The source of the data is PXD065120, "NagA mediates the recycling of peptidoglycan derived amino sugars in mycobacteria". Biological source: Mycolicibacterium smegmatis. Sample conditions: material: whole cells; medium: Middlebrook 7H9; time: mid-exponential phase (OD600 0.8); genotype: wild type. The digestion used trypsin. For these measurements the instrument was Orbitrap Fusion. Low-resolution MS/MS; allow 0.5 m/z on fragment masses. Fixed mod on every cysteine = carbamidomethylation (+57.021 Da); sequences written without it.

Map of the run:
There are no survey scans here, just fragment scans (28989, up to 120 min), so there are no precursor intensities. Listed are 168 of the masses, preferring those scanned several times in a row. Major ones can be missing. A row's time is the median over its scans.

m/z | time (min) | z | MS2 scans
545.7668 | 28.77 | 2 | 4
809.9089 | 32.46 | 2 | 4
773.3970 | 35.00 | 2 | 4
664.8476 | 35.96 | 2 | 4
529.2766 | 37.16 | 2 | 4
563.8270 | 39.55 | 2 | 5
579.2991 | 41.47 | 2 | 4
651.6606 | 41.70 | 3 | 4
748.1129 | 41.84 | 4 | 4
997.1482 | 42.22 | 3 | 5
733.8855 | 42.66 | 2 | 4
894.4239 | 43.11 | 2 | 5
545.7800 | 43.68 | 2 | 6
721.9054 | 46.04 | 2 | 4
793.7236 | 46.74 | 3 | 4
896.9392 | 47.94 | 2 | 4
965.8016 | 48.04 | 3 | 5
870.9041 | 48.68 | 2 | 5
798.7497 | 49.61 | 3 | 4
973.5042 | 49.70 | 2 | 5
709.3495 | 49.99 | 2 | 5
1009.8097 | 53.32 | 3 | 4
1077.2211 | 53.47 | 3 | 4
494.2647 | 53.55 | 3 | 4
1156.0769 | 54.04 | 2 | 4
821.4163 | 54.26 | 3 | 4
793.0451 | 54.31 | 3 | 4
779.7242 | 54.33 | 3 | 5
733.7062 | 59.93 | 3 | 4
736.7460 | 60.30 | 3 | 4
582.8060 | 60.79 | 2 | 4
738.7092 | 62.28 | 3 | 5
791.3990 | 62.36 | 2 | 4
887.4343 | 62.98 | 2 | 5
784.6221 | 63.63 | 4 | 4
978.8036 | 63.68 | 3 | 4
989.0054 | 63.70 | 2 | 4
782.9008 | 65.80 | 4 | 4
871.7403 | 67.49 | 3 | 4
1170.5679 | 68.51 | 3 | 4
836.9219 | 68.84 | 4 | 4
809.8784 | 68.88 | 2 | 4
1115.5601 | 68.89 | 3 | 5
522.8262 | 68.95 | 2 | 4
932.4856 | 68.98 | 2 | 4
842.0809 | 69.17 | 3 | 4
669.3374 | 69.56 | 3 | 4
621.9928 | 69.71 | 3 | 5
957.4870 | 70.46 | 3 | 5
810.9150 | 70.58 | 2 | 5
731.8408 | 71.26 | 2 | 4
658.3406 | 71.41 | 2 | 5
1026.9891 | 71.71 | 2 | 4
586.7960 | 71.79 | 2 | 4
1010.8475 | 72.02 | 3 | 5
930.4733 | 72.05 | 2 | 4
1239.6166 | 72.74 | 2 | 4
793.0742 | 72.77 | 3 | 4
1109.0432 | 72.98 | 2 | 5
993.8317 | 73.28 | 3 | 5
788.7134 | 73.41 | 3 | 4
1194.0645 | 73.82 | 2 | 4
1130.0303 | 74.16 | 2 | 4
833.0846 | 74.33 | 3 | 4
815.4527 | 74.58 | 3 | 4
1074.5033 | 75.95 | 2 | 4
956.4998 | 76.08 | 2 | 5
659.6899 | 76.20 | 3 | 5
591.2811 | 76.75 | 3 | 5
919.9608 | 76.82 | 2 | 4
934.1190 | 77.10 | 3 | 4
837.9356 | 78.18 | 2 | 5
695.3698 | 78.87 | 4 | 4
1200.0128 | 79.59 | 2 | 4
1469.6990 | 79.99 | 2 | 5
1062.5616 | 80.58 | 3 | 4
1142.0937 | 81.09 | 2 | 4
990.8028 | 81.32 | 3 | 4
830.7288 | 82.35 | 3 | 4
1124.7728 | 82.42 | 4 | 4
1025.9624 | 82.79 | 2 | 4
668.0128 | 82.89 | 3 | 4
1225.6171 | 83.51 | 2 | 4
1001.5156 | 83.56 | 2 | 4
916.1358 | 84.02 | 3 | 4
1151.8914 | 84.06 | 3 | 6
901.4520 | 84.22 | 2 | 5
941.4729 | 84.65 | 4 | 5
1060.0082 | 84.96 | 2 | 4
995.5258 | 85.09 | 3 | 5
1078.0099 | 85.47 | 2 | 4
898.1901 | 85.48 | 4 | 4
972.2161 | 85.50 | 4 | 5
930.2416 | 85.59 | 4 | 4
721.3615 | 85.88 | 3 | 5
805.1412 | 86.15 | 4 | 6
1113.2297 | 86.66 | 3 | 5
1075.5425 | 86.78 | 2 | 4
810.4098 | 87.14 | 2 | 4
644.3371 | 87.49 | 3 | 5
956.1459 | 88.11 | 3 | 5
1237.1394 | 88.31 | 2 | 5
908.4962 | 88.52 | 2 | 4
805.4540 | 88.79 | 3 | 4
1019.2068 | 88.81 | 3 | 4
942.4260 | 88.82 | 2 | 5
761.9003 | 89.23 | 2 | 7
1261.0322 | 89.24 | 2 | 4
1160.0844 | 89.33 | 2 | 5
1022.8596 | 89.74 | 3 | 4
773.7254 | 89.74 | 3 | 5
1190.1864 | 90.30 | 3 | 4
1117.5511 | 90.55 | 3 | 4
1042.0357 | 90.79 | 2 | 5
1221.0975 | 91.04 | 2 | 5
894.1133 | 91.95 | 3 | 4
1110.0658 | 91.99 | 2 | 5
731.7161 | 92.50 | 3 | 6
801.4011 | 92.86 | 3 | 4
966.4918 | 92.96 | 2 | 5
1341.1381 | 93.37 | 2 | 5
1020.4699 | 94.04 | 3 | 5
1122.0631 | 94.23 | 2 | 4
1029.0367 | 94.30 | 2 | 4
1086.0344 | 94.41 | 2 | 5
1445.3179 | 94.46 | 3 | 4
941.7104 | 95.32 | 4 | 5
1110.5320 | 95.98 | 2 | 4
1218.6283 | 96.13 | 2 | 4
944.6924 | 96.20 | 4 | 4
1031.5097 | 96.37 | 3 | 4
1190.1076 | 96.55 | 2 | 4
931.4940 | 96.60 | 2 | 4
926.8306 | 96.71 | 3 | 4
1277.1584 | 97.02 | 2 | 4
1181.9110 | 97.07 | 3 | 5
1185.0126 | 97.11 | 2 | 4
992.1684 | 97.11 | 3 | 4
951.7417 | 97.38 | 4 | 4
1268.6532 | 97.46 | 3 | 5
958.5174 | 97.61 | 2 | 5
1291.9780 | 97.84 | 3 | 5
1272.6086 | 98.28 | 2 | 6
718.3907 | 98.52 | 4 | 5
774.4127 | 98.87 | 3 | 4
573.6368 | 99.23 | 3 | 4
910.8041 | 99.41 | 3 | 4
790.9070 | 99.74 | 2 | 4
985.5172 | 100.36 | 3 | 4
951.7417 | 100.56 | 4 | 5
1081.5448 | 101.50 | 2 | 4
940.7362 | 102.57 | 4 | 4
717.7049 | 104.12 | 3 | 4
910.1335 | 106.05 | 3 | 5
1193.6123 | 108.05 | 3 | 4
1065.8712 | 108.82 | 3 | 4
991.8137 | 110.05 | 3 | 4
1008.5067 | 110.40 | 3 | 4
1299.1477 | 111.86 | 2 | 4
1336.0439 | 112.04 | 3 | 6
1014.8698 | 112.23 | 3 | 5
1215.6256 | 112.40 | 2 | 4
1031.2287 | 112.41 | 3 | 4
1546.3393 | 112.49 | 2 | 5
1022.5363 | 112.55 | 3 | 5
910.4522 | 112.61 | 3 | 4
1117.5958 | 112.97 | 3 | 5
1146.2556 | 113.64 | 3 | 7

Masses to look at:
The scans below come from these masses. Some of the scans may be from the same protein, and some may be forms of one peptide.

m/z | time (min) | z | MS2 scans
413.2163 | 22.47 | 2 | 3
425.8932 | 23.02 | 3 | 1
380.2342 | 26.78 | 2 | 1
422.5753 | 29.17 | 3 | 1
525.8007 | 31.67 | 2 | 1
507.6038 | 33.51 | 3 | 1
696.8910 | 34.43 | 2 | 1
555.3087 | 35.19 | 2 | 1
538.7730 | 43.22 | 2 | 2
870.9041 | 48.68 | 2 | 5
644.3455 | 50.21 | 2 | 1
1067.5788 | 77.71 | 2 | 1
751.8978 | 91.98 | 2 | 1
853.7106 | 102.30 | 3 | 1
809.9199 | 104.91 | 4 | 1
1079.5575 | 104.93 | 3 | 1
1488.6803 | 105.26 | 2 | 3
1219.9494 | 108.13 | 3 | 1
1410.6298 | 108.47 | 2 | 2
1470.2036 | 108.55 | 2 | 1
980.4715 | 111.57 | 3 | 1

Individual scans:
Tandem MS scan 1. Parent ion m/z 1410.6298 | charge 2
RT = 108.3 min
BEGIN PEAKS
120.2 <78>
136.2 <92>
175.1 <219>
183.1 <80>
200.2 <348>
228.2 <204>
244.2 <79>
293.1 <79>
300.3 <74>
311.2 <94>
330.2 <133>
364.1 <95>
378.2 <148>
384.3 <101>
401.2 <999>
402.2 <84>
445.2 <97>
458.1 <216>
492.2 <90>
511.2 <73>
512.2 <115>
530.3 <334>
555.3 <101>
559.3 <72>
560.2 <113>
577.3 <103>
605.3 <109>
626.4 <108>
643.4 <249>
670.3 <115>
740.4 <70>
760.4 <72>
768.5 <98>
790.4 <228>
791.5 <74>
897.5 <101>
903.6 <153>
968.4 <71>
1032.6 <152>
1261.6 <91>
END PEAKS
Potential peptides:
1. NIDDFYEAFDVTENDELFLEPER (confidence 99%)
Source protein: PgPepO oligopeptidase Metallo peptidase MEROPS family M13 (MSMEI_0227, I7FCS2)
Matched peaks: immonium F (120.2), immonium Y (136.2), y1+ (175.1), a2+ (200.2), b2+ (228.2), y3-NH3+ (384.3), y3+ (401.2), y3+ 13C (402.2), b4+ (458.1), y4-H2O+ (512.2), y4+ (530.3), a5+ (577.3), b5+ (605.3), y5-NH3+ (626.4), y5+ (643.4), a6+ (740.4), b6+ (768.5), y6+ (790.4), y6+ 13C (791.5), b7+ (897.5), y7+ (903.6), b8+ (968.4), y8+ (1032.6), y10+ (1261.6)

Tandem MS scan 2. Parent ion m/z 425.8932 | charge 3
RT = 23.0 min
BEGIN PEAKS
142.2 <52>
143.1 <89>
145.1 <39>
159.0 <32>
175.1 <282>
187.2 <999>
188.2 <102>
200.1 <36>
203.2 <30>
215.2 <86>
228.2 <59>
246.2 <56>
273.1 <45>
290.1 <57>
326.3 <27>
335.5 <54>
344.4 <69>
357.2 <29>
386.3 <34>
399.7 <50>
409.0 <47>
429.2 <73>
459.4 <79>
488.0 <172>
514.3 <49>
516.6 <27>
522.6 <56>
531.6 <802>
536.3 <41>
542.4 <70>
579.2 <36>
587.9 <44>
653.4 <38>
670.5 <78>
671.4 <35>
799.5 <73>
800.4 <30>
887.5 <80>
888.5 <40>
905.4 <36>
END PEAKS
Potential peptides:
1. TLSGTEQIRDR (confidence 99%)
Source protein: PgPepO oligopeptidase Metallo peptidase MEROPS family M13 (MSMEI_0227, I7FCS2)
Matched peaks: y1+ (175.1), a2+ (187.2), b2+ (215.2), y2+ (290.1), y5++ (344.4), y6++ (409.0), y3-NH3+ (429.2), y7++ (459.4), y8++ (488.0), y9++ (531.6), y10++ (587.9)

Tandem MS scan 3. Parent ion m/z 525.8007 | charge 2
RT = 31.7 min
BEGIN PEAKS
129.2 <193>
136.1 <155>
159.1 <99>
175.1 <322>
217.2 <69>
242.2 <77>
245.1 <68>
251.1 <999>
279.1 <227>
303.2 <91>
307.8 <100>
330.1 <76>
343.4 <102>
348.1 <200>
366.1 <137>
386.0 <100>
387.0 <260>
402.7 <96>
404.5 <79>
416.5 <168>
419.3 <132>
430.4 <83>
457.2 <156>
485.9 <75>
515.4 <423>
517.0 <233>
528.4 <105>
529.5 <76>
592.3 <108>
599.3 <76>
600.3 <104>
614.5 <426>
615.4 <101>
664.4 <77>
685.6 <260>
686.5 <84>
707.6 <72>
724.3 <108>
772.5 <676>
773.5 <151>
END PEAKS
Potential peptides:
1. DYSAVVIKR (confidence 99%)
Source protein: PgPepO oligopeptidase Metallo peptidase MEROPS family M13 (MSMEI_0227, I7FCS2)
Matched peaks: immonium Y (136.1), y1+ (175.1), a2+ (251.1), b2+ (279.1), y2+ (303.2), y5++ (307.8), y6++ (343.4), b3-H2O+ (348.1), b3+ (366.1), y7++ (387.0), y3+ (416.5), b4-H2O+ (419.3), y4+ (515.4), p-H2O++ (517.0), y5+ (614.5), y5+ 13C (615.4), y6+ (685.6), y6+ 13C (686.5), y7+ (772.5), y7+ 13C (773.5)

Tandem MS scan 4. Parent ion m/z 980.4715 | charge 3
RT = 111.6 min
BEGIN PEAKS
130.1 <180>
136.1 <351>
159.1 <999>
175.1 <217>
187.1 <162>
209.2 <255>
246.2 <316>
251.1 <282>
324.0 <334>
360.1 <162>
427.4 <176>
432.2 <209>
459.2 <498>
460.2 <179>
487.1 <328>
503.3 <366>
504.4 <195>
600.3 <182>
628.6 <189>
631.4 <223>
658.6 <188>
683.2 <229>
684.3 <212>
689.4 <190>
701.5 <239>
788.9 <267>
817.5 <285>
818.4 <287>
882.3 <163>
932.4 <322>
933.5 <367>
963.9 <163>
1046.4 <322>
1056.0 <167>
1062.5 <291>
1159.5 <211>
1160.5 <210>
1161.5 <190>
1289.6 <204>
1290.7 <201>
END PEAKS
Potential peptides:
1. QPDYLTAFAGLWASEDLEDWKAWAR (confidence 90%)
Source protein: PgPepO oligopeptidase Metallo peptidase MEROPS family M13 (MSMEI_0227, I7FCS2)
Matched peaks: immonium Y (136.1), immonium W (159.1), y1+ (175.1), b2-NH3+ (209.2), y2+ (246.2), y3+ (432.2), b4-NH3+ (487.1), y4+ (503.3), b5-NH3+ (600.3), y5+ (631.4), y13++ (788.9), y6+ (817.5), y14++ (882.3), y7+ (932.4), b19++ (1062.5), b11-H2O+ (1159.5), y10+ (1289.6), y10+ 13C (1290.7)

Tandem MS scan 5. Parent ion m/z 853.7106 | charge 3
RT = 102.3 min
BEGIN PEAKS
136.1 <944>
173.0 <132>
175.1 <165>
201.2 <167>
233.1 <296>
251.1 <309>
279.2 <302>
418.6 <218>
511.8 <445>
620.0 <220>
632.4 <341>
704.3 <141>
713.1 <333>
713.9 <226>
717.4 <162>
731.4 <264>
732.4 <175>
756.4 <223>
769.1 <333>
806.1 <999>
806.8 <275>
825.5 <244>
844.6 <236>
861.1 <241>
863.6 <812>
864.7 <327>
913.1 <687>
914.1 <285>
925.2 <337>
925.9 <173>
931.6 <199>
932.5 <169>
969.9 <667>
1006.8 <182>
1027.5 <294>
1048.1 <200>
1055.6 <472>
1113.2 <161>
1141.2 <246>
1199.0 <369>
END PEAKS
Potential peptides:
1. YDGDGNLVDWWTDADRTEFGAR (confidence 99%)
Source protein: PgPepO oligopeptidase Metallo peptidase MEROPS family M13 (MSMEI_0227, I7FCS2)
Matched peaks: immonium Y (136.1), y1+ (175.1), a2+ (251.1), b2+ (279.2), y9++ (511.8), y11++ (620.0), y12++ (713.1), b7-H2O+ (717.4), b13++ (769.1), y13++ (806.1), y14++ (863.6), y15++ (913.1), b16-H2O++ (931.6), y16++ (969.9), y20++ (1141.2)

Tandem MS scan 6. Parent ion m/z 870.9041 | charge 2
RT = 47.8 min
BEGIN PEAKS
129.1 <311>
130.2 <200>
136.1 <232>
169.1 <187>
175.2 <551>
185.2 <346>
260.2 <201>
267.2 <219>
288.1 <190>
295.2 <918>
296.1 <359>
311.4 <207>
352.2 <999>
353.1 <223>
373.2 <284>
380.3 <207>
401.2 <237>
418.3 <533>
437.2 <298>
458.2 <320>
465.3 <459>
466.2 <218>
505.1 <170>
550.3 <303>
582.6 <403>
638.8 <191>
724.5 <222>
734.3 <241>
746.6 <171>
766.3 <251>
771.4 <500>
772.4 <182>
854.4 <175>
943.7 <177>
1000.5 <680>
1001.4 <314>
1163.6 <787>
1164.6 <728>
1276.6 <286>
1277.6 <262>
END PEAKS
Potential peptides:
1. M(ox)FGLIYGGDHTDTAAR (confidence 99%)
Source protein: PgPepO oligopeptidase Metallo peptidase MEROPS family M13 (MSMEI_0227, I7FCS2)
Matched peaks: immonium Y (136.1), y1+ (175.2), a2+ (267.2), b2+ (295.2), b3+ (352.2), b3+ 13C (353.1), y4-NH3+ (401.2), y4+ (418.3), a4+ (437.2), b4+ (465.3), a5+ (550.3), y11++ (582.6), y12++ (638.8), y7+ (771.4), y7+ 13C (772.4), y10+ (1000.5), y10+ 13C (1001.4), y11+ (1163.6), y11+ 13C (1164.6), y12+ (1276.6), y12+ 13C (1277.6)

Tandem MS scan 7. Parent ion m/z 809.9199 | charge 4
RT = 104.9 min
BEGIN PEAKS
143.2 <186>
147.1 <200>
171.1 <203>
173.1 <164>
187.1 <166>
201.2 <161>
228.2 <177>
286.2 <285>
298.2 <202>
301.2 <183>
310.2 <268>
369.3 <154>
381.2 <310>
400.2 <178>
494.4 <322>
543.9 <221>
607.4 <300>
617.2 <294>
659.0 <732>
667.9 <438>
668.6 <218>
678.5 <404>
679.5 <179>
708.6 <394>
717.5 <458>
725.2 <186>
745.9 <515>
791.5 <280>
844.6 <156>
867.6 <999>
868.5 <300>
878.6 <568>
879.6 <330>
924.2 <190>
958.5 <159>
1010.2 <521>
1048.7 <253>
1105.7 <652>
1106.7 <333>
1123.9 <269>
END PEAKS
Potential peptides:
1. GLDPSHHVN(deam)GAFTVGENIGDLGGLSIALLAYK (confidence 85%)
Source protein: PgPepO oligopeptidase Metallo peptidase MEROPS family M13 (MSMEI_0227, I7FCS2)
Matched peaks: a2+ (143.2), y1+ (147.1), b2+ (171.1), b3+ (286.2), y2+ (310.2), y3+ (381.2), y4+ (494.4), b11++ (543.9), y5+ (607.4), y6+ (678.5), y6+ 13C (679.5), b14++ (717.5), b15++ (745.9), y7+ (791.5), b17++ (867.6), y8+ (878.6), y8+ 13C (879.6), b18++ (924.2), b9+ (958.5), b20++ (1010.2), y10+ (1048.7), y11+ (1105.7), y11+ 13C (1106.7), b23++ (1123.9)

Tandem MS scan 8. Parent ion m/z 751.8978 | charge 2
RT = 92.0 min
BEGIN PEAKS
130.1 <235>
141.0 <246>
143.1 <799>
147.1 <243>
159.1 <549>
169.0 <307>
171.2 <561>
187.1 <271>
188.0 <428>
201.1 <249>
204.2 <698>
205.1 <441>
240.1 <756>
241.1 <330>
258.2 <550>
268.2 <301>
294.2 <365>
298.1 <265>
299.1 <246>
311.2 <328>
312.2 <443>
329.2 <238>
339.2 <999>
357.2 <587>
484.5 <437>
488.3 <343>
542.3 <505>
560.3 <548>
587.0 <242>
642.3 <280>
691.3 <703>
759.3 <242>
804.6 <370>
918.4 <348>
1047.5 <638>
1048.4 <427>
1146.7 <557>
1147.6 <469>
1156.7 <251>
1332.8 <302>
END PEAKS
Potential peptides:
1. AVSVVENLMGDALGK (confidence 99%)
Source protein: PgPepO oligopeptidase Metallo peptidase MEROPS family M13 (MSMEI_0227, I7FCS2)
Matched peaks: y1-NH3+ (130.1), a2+ (143.1), y1+ (147.1), b2+ (171.2), y2-NH3+ (187.1), y2+ (204.2), b3-H2O+ (240.1), b3+ (258.2), a4+ (329.2), b4-H2O+ (339.2), b4+ (357.2), y6+ (560.3), y7+ (691.3), y8+ (804.6), y9+ (918.4), y10+ (1047.5), y10+ 13C (1048.4), y11+ (1146.7), y11+ 13C (1147.6), y13+ (1332.8)

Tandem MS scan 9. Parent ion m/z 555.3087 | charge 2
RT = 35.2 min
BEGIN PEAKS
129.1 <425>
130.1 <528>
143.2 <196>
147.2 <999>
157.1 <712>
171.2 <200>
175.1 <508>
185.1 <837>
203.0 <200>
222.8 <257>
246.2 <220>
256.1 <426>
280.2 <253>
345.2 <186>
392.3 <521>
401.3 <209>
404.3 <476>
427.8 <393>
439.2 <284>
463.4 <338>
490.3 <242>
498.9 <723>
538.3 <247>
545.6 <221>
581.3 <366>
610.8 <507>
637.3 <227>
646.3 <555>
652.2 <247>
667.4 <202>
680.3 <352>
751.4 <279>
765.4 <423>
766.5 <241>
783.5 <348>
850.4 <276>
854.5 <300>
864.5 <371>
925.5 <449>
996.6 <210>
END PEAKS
Potential peptides:
1. IAAAHWDVVK (confidence 99%)
Source protein: PgPepO oligopeptidase Metallo peptidase MEROPS family M13 (MSMEI_0227, I7FCS2)
Matched peaks: y1-H2O+ (129.1), y1+ (147.2), a2+ (157.1), b2+ (185.1), y2+ (246.2), b3+ (256.1), y3+ (345.2), y6++ (392.3), y7++ (427.8), y8++ (463.4), y9++ (498.9), y5+ (646.3), b7+ (765.4), b7+ 13C (766.5), y6+ (783.5), y7+ (854.5), b8+ (864.5), y8+ (925.5), y9+ (996.6)

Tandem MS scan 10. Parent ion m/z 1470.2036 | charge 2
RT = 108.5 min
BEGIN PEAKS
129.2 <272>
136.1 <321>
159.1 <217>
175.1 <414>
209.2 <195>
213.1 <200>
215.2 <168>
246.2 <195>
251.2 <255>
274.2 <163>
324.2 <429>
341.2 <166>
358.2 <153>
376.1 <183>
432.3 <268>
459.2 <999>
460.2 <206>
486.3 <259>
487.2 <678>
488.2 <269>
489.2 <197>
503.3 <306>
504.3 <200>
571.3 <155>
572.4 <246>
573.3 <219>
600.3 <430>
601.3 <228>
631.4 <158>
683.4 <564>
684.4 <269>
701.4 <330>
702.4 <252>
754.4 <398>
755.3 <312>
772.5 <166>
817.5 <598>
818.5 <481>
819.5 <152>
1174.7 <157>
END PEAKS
The same neutral mass as scan 4, in a different charge state, but 3 min earlier. Recurring here: that scan's y1+, y2+, y3+, y4+, y5+ and y6+.
Potential peptides:
1. QPDYLTAFAGLWASEDLEDWKAWAR (confidence 90%)
Source protein: PgPepO oligopeptidase Metallo peptidase MEROPS family M13 (MSMEI_0227, I7FCS2)
Matched peaks: immonium Y (136.1), immonium W (159.1), y1+ (175.1), b2-NH3+ (209.2), y2+ (246.2), b3-NH3+ (324.2), b3+ (341.2), y3+ (432.3), b4-H2O+ or y4-NH3+ (486.3), b4-NH3+ (487.2), b4-NH3+ 13C (488.2), y4+ (503.3), b5-NH3+ (600.3), y5+ (631.4), b6-NH3+ (701.4), b7-NH3+ (772.5), y6+ (817.5), y9+ (1174.7)

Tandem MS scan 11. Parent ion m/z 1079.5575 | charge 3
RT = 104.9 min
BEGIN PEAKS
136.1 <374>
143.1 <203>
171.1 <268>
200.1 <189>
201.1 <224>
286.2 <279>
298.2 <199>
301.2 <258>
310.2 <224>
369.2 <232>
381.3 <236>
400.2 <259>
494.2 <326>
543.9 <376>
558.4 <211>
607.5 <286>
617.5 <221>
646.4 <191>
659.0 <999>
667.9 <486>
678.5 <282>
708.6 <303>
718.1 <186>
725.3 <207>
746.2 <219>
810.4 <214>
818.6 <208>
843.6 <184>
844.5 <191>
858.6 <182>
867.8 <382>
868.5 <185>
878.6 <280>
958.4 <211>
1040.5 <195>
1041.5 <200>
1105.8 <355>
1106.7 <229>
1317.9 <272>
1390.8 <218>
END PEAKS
The same neutral mass as scan 7, at another charge and at about the same time. Shared peaks include that scan's b17++, y2+, y3+, y4+, y5+, y6+, y8+ and y11+.
Potential peptides:
1. GLDPSHHVN(deam)GAFTVGENIGDLGGLSIALLAYK (confidence 90%)
Source protein: PgPepO oligopeptidase Metallo peptidase MEROPS family M13 (MSMEI_0227, I7FCS2)
Matched peaks: immonium Y (136.1), a2+ (143.1), b2+ (171.1), b3+ (286.2), y2+ (310.2), y3+ (381.3), y4+ (494.2), b11++ (543.9), y5+ (607.5), b12++ (617.5), y6+ (678.5), b15++ (746.2), b16++ (810.4), b8+ (843.6), b17-H2O++ (858.6), b17++ (867.8), y8+ (878.6), b9+ (958.4), y11+ (1105.8), y11+ 13C (1106.7), y14+ (1390.8)

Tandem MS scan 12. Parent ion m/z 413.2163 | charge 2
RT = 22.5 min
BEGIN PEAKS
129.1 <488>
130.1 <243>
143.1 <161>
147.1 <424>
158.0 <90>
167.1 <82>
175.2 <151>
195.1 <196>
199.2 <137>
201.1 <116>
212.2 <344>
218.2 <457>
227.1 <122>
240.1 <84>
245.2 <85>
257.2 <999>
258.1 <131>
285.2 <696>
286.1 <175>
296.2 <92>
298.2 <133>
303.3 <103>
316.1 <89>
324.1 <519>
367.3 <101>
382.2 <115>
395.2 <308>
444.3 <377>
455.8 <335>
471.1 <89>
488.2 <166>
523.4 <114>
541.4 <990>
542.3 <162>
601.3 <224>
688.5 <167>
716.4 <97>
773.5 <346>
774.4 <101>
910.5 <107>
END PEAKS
Potential peptides:
1. HFPPEAK (confidence 99%)
Source protein: PgPepO oligopeptidase Metallo peptidase MEROPS family M13 (MSMEI_0227, I7FCS2)
Matched peaks: y1-H2O+ (129.1), y1+ (147.1), y2-NH3+ (201.1), y2+ (218.2), b4++ (240.1), a2+ (257.2), b2+ (285.2), b3+ (382.2), y4+ (444.3), y5+ (541.4), y5+ 13C (542.3), y6+ (688.5)

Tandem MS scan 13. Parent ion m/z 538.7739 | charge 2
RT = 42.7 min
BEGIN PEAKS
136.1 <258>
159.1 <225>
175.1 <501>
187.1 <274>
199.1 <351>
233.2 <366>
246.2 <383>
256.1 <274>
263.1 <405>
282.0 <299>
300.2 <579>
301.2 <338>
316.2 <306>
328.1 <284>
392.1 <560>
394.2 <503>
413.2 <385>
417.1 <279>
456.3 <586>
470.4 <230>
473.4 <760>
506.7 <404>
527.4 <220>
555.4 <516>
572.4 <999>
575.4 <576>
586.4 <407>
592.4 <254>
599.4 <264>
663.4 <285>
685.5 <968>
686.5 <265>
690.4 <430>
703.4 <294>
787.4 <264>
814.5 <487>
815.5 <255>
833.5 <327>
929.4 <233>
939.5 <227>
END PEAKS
Potential peptides:
1. M(ox)DELVANLR (confidence 99%)
Source protein: PgPepO oligopeptidase Metallo peptidase MEROPS family M13 (MSMEI_0227, I7FCS2)
Matched peaks: y1+ (175.1), b2+ (263.1), b3+ (392.1), y4+ (473.4), y5+ (572.4), y6+ (685.5), y6+ 13C (686.5), y7+ (814.5), y7+ 13C (815.5), y8+ (929.4)

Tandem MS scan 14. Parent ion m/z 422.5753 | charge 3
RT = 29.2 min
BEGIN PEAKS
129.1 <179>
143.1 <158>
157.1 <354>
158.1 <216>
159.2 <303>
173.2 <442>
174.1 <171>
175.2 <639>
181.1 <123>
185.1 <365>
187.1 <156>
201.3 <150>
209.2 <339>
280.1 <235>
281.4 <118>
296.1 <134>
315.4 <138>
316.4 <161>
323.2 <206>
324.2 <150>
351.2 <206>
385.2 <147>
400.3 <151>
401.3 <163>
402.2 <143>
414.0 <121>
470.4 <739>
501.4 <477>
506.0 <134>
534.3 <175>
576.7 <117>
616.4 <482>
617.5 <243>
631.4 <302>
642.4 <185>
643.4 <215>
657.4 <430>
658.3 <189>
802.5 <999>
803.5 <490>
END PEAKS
Compared with scan 9, this peptide measures about 156.10 Da heavier. Shared peaks include scan 9's b2+. Moved by the same mass, divided by the ion's charge: scan 9's y3+ to 501.4 (y4+ here), y5+ to 802.5 (y6+ here), y6++ to 470.4 (y7++ here), y7++ to 506.0 (y8++ here).
Potential peptides:
1. IAAAHWDVVKR (confidence 99%)
Source protein: PgPepO oligopeptidase Metallo peptidase MEROPS family M13 (MSMEI_0227, I7FCS2)
Matched peaks: a2+ or y1-H2O+ (157.1), immonium W (159.2), y1+ (175.2), b2+ (185.1), y10+++ or y3-NH3+ (385.2), y7++ (470.4), y4+ (501.4), y8++ (506.0), y5+ (616.4), y5+ 13C (617.5), y6+ (802.5), y6+ 13C (803.5)

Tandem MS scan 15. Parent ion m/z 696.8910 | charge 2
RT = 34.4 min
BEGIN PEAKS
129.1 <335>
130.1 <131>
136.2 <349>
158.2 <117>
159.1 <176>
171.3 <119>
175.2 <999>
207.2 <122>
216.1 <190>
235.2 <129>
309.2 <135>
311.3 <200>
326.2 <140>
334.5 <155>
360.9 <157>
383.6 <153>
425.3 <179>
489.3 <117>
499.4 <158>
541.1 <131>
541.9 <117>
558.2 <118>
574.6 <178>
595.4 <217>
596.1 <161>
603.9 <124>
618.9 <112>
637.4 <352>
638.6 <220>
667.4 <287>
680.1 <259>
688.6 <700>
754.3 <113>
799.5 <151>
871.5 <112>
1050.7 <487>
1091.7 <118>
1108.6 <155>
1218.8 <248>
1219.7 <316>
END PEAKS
Potential peptides:
1. WRDYSAVVIKR (confidence 90%)
Source protein: PgPepO oligopeptidase Metallo peptidase MEROPS family M13 (MSMEI_0227, I7FCS2)
Matched peaks: immonium Y (136.2), y1-NH3+ (158.2), y1+ (175.2), b2-NH3+ (326.2), b8++ (489.3), y10++ (603.9), y9+ (1050.7), b10+ (1218.8)

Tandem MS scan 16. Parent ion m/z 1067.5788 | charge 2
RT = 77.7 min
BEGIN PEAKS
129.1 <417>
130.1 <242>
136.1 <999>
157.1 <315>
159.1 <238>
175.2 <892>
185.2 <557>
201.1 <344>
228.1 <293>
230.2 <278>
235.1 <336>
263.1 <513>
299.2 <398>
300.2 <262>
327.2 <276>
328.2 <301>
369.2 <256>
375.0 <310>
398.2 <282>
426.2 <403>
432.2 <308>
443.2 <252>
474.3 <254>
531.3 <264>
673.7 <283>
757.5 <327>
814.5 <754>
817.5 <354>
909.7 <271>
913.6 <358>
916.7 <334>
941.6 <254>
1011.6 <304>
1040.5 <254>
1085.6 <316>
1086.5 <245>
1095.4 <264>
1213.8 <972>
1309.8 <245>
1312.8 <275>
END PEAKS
Potential peptides:
1. YLGGSAATTVGATAVGPSIATLR (confidence 90%)
Source protein: Glycerophosphoryl diester phosphodiesterase (glpQ1, I7GFR9)
Matched peaks: y1-H2O+ (157.1), y1+ (175.2), y4-NH3+ (443.2), b6-H2O+ (531.3), y7+ (757.5), y8+ (814.5), y9+ (913.6), y11+ (1085.6), y11+ 13C (1086.5), y13+ (1213.8), y14+ (1312.8)

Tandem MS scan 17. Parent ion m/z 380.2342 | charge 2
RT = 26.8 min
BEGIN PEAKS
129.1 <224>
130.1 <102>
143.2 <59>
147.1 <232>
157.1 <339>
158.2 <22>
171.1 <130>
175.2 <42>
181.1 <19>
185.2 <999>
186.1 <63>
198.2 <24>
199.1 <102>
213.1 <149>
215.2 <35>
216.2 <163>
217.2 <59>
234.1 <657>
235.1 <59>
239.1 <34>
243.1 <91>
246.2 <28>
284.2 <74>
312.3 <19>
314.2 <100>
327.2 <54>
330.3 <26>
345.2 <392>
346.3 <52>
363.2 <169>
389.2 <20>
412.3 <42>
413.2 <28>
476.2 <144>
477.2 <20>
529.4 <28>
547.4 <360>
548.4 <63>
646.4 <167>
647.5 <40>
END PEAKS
Potential peptides:
1. IVALESK (confidence 99%)
Source protein: PgPepO oligopeptidase Metallo peptidase MEROPS family M13 (MSMEI_0227, I7FCS2)
Matched peaks: y1-H2O+ (129.1), y1+ (147.1), a2+ (185.2), b2+ (213.1), y2+ (234.1), b3+ (284.2), y3-H2O+ (345.2), y3+ (363.2), y4+ (476.2), y4+ 13C (477.2), y5-H2O+ (529.4), y5+ (547.4), y5+ 13C (548.4), y6+ (646.4), y6+ 13C (647.5)

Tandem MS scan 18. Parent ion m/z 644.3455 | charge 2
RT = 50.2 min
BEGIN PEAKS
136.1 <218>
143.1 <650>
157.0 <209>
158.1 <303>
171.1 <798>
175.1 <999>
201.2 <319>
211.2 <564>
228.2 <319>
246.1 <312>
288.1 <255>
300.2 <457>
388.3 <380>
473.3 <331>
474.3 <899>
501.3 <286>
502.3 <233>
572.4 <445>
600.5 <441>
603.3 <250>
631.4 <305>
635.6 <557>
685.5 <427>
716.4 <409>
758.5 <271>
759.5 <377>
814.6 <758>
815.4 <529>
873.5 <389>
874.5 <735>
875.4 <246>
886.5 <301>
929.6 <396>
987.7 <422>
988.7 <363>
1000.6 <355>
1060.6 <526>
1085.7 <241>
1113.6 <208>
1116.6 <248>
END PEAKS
Against scan 13, the neutral mass is about 211.14 Da heavier. Recurring here: scan 13's y1+, y4+, y5+, y6+, y7+ and y8+. Shifted by that mass: that scan's b2+ to 474.3 (b4+ here), b3+ to 603.3 (b5+ here).
Potential peptides:
1. ARMDELVANLR (confidence 99%)
Source protein: PgPepO oligopeptidase Metallo peptidase MEROPS family M13 (MSMEI_0227, I7FCS2)
Matched peaks: y1-H2O+ (157.0), y1+ (175.1), b2-NH3+ (211.2), b2+ (228.2), y2+ (288.1), y4+ (473.3), b4+ (474.3), y5+ (572.4), b5+ (603.3), p-H2O++ (635.6), y6+ (685.5), b6+ (716.4), y7+ (814.6), b8+ (886.5), y8+ (929.6), b9+ (1000.6), y9+ (1060.6), b10+ (1113.6)

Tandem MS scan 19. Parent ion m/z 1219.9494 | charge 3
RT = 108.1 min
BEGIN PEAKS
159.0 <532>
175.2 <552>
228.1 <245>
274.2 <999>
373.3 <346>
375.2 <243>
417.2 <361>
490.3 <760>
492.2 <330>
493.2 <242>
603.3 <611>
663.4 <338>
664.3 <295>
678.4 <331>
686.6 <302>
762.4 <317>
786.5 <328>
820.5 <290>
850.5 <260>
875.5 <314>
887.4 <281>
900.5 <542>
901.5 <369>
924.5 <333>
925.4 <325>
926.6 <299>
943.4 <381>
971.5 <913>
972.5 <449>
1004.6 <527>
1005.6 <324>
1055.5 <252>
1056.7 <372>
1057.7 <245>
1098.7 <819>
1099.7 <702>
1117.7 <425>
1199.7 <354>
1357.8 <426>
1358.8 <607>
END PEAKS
Potential peptides:
1. RFADLPAEAPGFDWSGWVQGLGTTPDTVAELVVR (confidence 90%)
Source protein: PgPepO oligopeptidase Metallo peptidase MEROPS family M13 (MSMEI_0227, I7FCS2)
Matched peaks: immonium W (159.0), y1+ (175.2), y2+ (274.2), y3+ (373.3), b3+ (375.2), b4+ (490.3), b5+ (603.3), y6+ (686.6), b16-H2O++ (850.5), b8+ (900.5), b8+ 13C (901.5), b9+ (971.5), b9+ 13C (972.5), y10+ (1098.7), y10+ 13C (1099.7), y11+ (1199.7), y13+ (1357.8)

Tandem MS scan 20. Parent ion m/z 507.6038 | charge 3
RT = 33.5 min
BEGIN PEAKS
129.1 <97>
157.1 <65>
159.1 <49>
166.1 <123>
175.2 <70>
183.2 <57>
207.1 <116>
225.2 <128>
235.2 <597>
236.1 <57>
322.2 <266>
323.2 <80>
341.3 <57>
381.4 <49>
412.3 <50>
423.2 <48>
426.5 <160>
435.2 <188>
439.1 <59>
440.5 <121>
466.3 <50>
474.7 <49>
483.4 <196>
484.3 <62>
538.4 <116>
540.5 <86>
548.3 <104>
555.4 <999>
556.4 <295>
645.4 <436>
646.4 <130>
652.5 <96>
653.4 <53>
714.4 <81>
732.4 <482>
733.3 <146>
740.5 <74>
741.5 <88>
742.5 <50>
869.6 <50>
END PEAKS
Potential peptides:
1. RLAVDPHSPPEFR (confidence 99%)
Source protein: PgPepO oligopeptidase Metallo peptidase MEROPS family M13 (MSMEI_0227, I7FCS2)
Matched peaks: a1+ (129.1), y1-H2O+ (157.1), y1+ (175.2), y2+ (322.2), b3+ (341.3), y7-H2O++ (426.5), y7++ (435.2), b8++ (439.1), b5-NH3+ (538.4), y4+ (548.3), b5+ (555.4), b5+ 13C (556.4), y5+ (645.4), y5+ 13C (646.4), b6+ (652.5), b6+ 13C (653.4), y6-H2O+ (714.4), y6+ (732.4), y6+ 13C (733.3), y7+ (869.6)

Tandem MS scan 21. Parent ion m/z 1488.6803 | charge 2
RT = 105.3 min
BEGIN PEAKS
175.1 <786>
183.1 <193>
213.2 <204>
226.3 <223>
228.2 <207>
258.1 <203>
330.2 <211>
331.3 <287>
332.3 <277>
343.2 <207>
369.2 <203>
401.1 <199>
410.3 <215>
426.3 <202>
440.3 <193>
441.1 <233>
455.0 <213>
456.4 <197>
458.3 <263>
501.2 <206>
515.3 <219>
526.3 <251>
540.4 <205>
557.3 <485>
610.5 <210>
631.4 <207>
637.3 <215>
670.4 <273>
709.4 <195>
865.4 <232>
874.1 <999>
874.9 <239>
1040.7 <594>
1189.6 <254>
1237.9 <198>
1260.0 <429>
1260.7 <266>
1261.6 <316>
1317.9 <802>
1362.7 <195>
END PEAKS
Relative to scan 1, this peptide measures about 156.10 Da heavier. The peaks in common include that scan's b2+, b4+ and y1+. Moved by the same mass: scan 1's y3+ to 557.3 (y4+ here).
Potential peptides:
1. NIDDFYEAFDVTENDELFLEPERR (confidence 90%)
Source protein: PgPepO oligopeptidase Metallo peptidase MEROPS family M13 (MSMEI_0227, I7FCS2)
Matched peaks: y1+ (175.1), b2+ (228.2), y2+ (331.3), b3+ (343.2), b4-H2O+ (440.3), b4-NH3+ (441.1), b4+ (458.3), y4+ (557.3), y14++ (874.1), y17++ (1040.7), y20++ (1260.0), y21++ (1317.9)

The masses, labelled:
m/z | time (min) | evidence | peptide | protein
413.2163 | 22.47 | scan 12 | HFPPEAK | PgPepO oligopeptidase Metallo peptidase MEROPS family M13 (I7FCS2)
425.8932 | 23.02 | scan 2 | TLSGTEQIRDR | PgPepO oligopeptidase Metallo peptidase MEROPS family M13 (I7FCS2)
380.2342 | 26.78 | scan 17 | IVALESK | PgPepO oligopeptidase Metallo peptidase MEROPS family M13 (I7FCS2)
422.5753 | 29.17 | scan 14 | IAAAHWDVVKR | PgPepO oligopeptidase Metallo peptidase MEROPS family M13 (I7FCS2)
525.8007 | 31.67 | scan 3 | DYSAVVIKR | PgPepO oligopeptidase Metallo peptidase MEROPS family M13 (I7FCS2)
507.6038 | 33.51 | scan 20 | RLAVDPHSPPEFR | PgPepO oligopeptidase Metallo peptidase MEROPS family M13 (I7FCS2)
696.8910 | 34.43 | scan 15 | WRDYSAVVIKR | PgPepO oligopeptidase Metallo peptidase MEROPS family M13 (I7FCS2)
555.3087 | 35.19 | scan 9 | IAAAHWDVVK | PgPepO oligopeptidase Metallo peptidase MEROPS family M13 (I7FCS2)
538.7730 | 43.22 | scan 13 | M(ox)DELVANLR | PgPepO oligopeptidase Metallo peptidase MEROPS family M13 (I7FCS2)
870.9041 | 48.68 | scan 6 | M(ox)FGLIYGGDHTDTAAR | PgPepO oligopeptidase Metallo peptidase MEROPS family M13 (I7FCS2)
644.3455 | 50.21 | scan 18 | ARMDELVANLR | PgPepO oligopeptidase Metallo peptidase MEROPS family M13 (I7FCS2)
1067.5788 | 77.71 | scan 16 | YLGGSAATTVGATAVGPSIATLR | glpQ1
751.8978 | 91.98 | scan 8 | AVSVVENLMGDALGK | PgPepO oligopeptidase Metallo peptidase MEROPS family M13 (I7FCS2)
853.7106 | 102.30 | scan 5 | YDGDGNLVDWWTDADRTEFGAR | PgPepO oligopeptidase Metallo peptidase MEROPS family M13 (I7FCS2)
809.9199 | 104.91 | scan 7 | GLDPSHHVN(deam)GAFTVGENIGDLGGLSIALLAYK | PgPepO oligopeptidase Metallo peptidase MEROPS family M13 (I7FCS2)
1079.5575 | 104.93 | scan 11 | GLDPSHHVN(deam)GAFTVGENIGDLGGLSIALLAYK | PgPepO oligopeptidase Metallo peptidase MEROPS family M13 (I7FCS2)
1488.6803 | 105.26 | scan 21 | NIDDFYEAFDVTENDELFLEPERR | PgPepO oligopeptidase Metallo peptidase MEROPS family M13 (I7FCS2)
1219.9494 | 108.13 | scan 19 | RFADLPAEAPGFDWSGWVQGLGTTPDTVAELVVR | PgPepO oligopeptidase Metallo peptidase MEROPS family M13 (I7FCS2)
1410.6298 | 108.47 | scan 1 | NIDDFYEAFDVTENDELFLEPER | PgPepO oligopeptidase Metallo peptidase MEROPS family M13 (I7FCS2)
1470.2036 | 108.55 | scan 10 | QPDYLTAFAGLWASEDLEDWKAWAR | PgPepO oligopeptidase Metallo peptidase MEROPS family M13 (I7FCS2)
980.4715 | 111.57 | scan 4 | QPDYLTAFAGLWASEDLEDWKAWAR | PgPepO oligopeptidase Metallo peptidase MEROPS family M13 (I7FCS2)

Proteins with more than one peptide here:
- Scans 1, 2, 3, 4, 5, 6, 7, 8, 9, 10, 11, 12, 13, 14, 15, 17, 18, 19, 20 and 21: 18 peptides of PgPepO oligopeptidase Metallo peptidase MEROPS family M13 (MSMEI_0227, I7FCS2). These scans cover residues 192-225, 236-294, 320-330, 334-348, 354-371, 409-419, 512-533, 548-579, 619-631 and 638-661 of its 666 residues.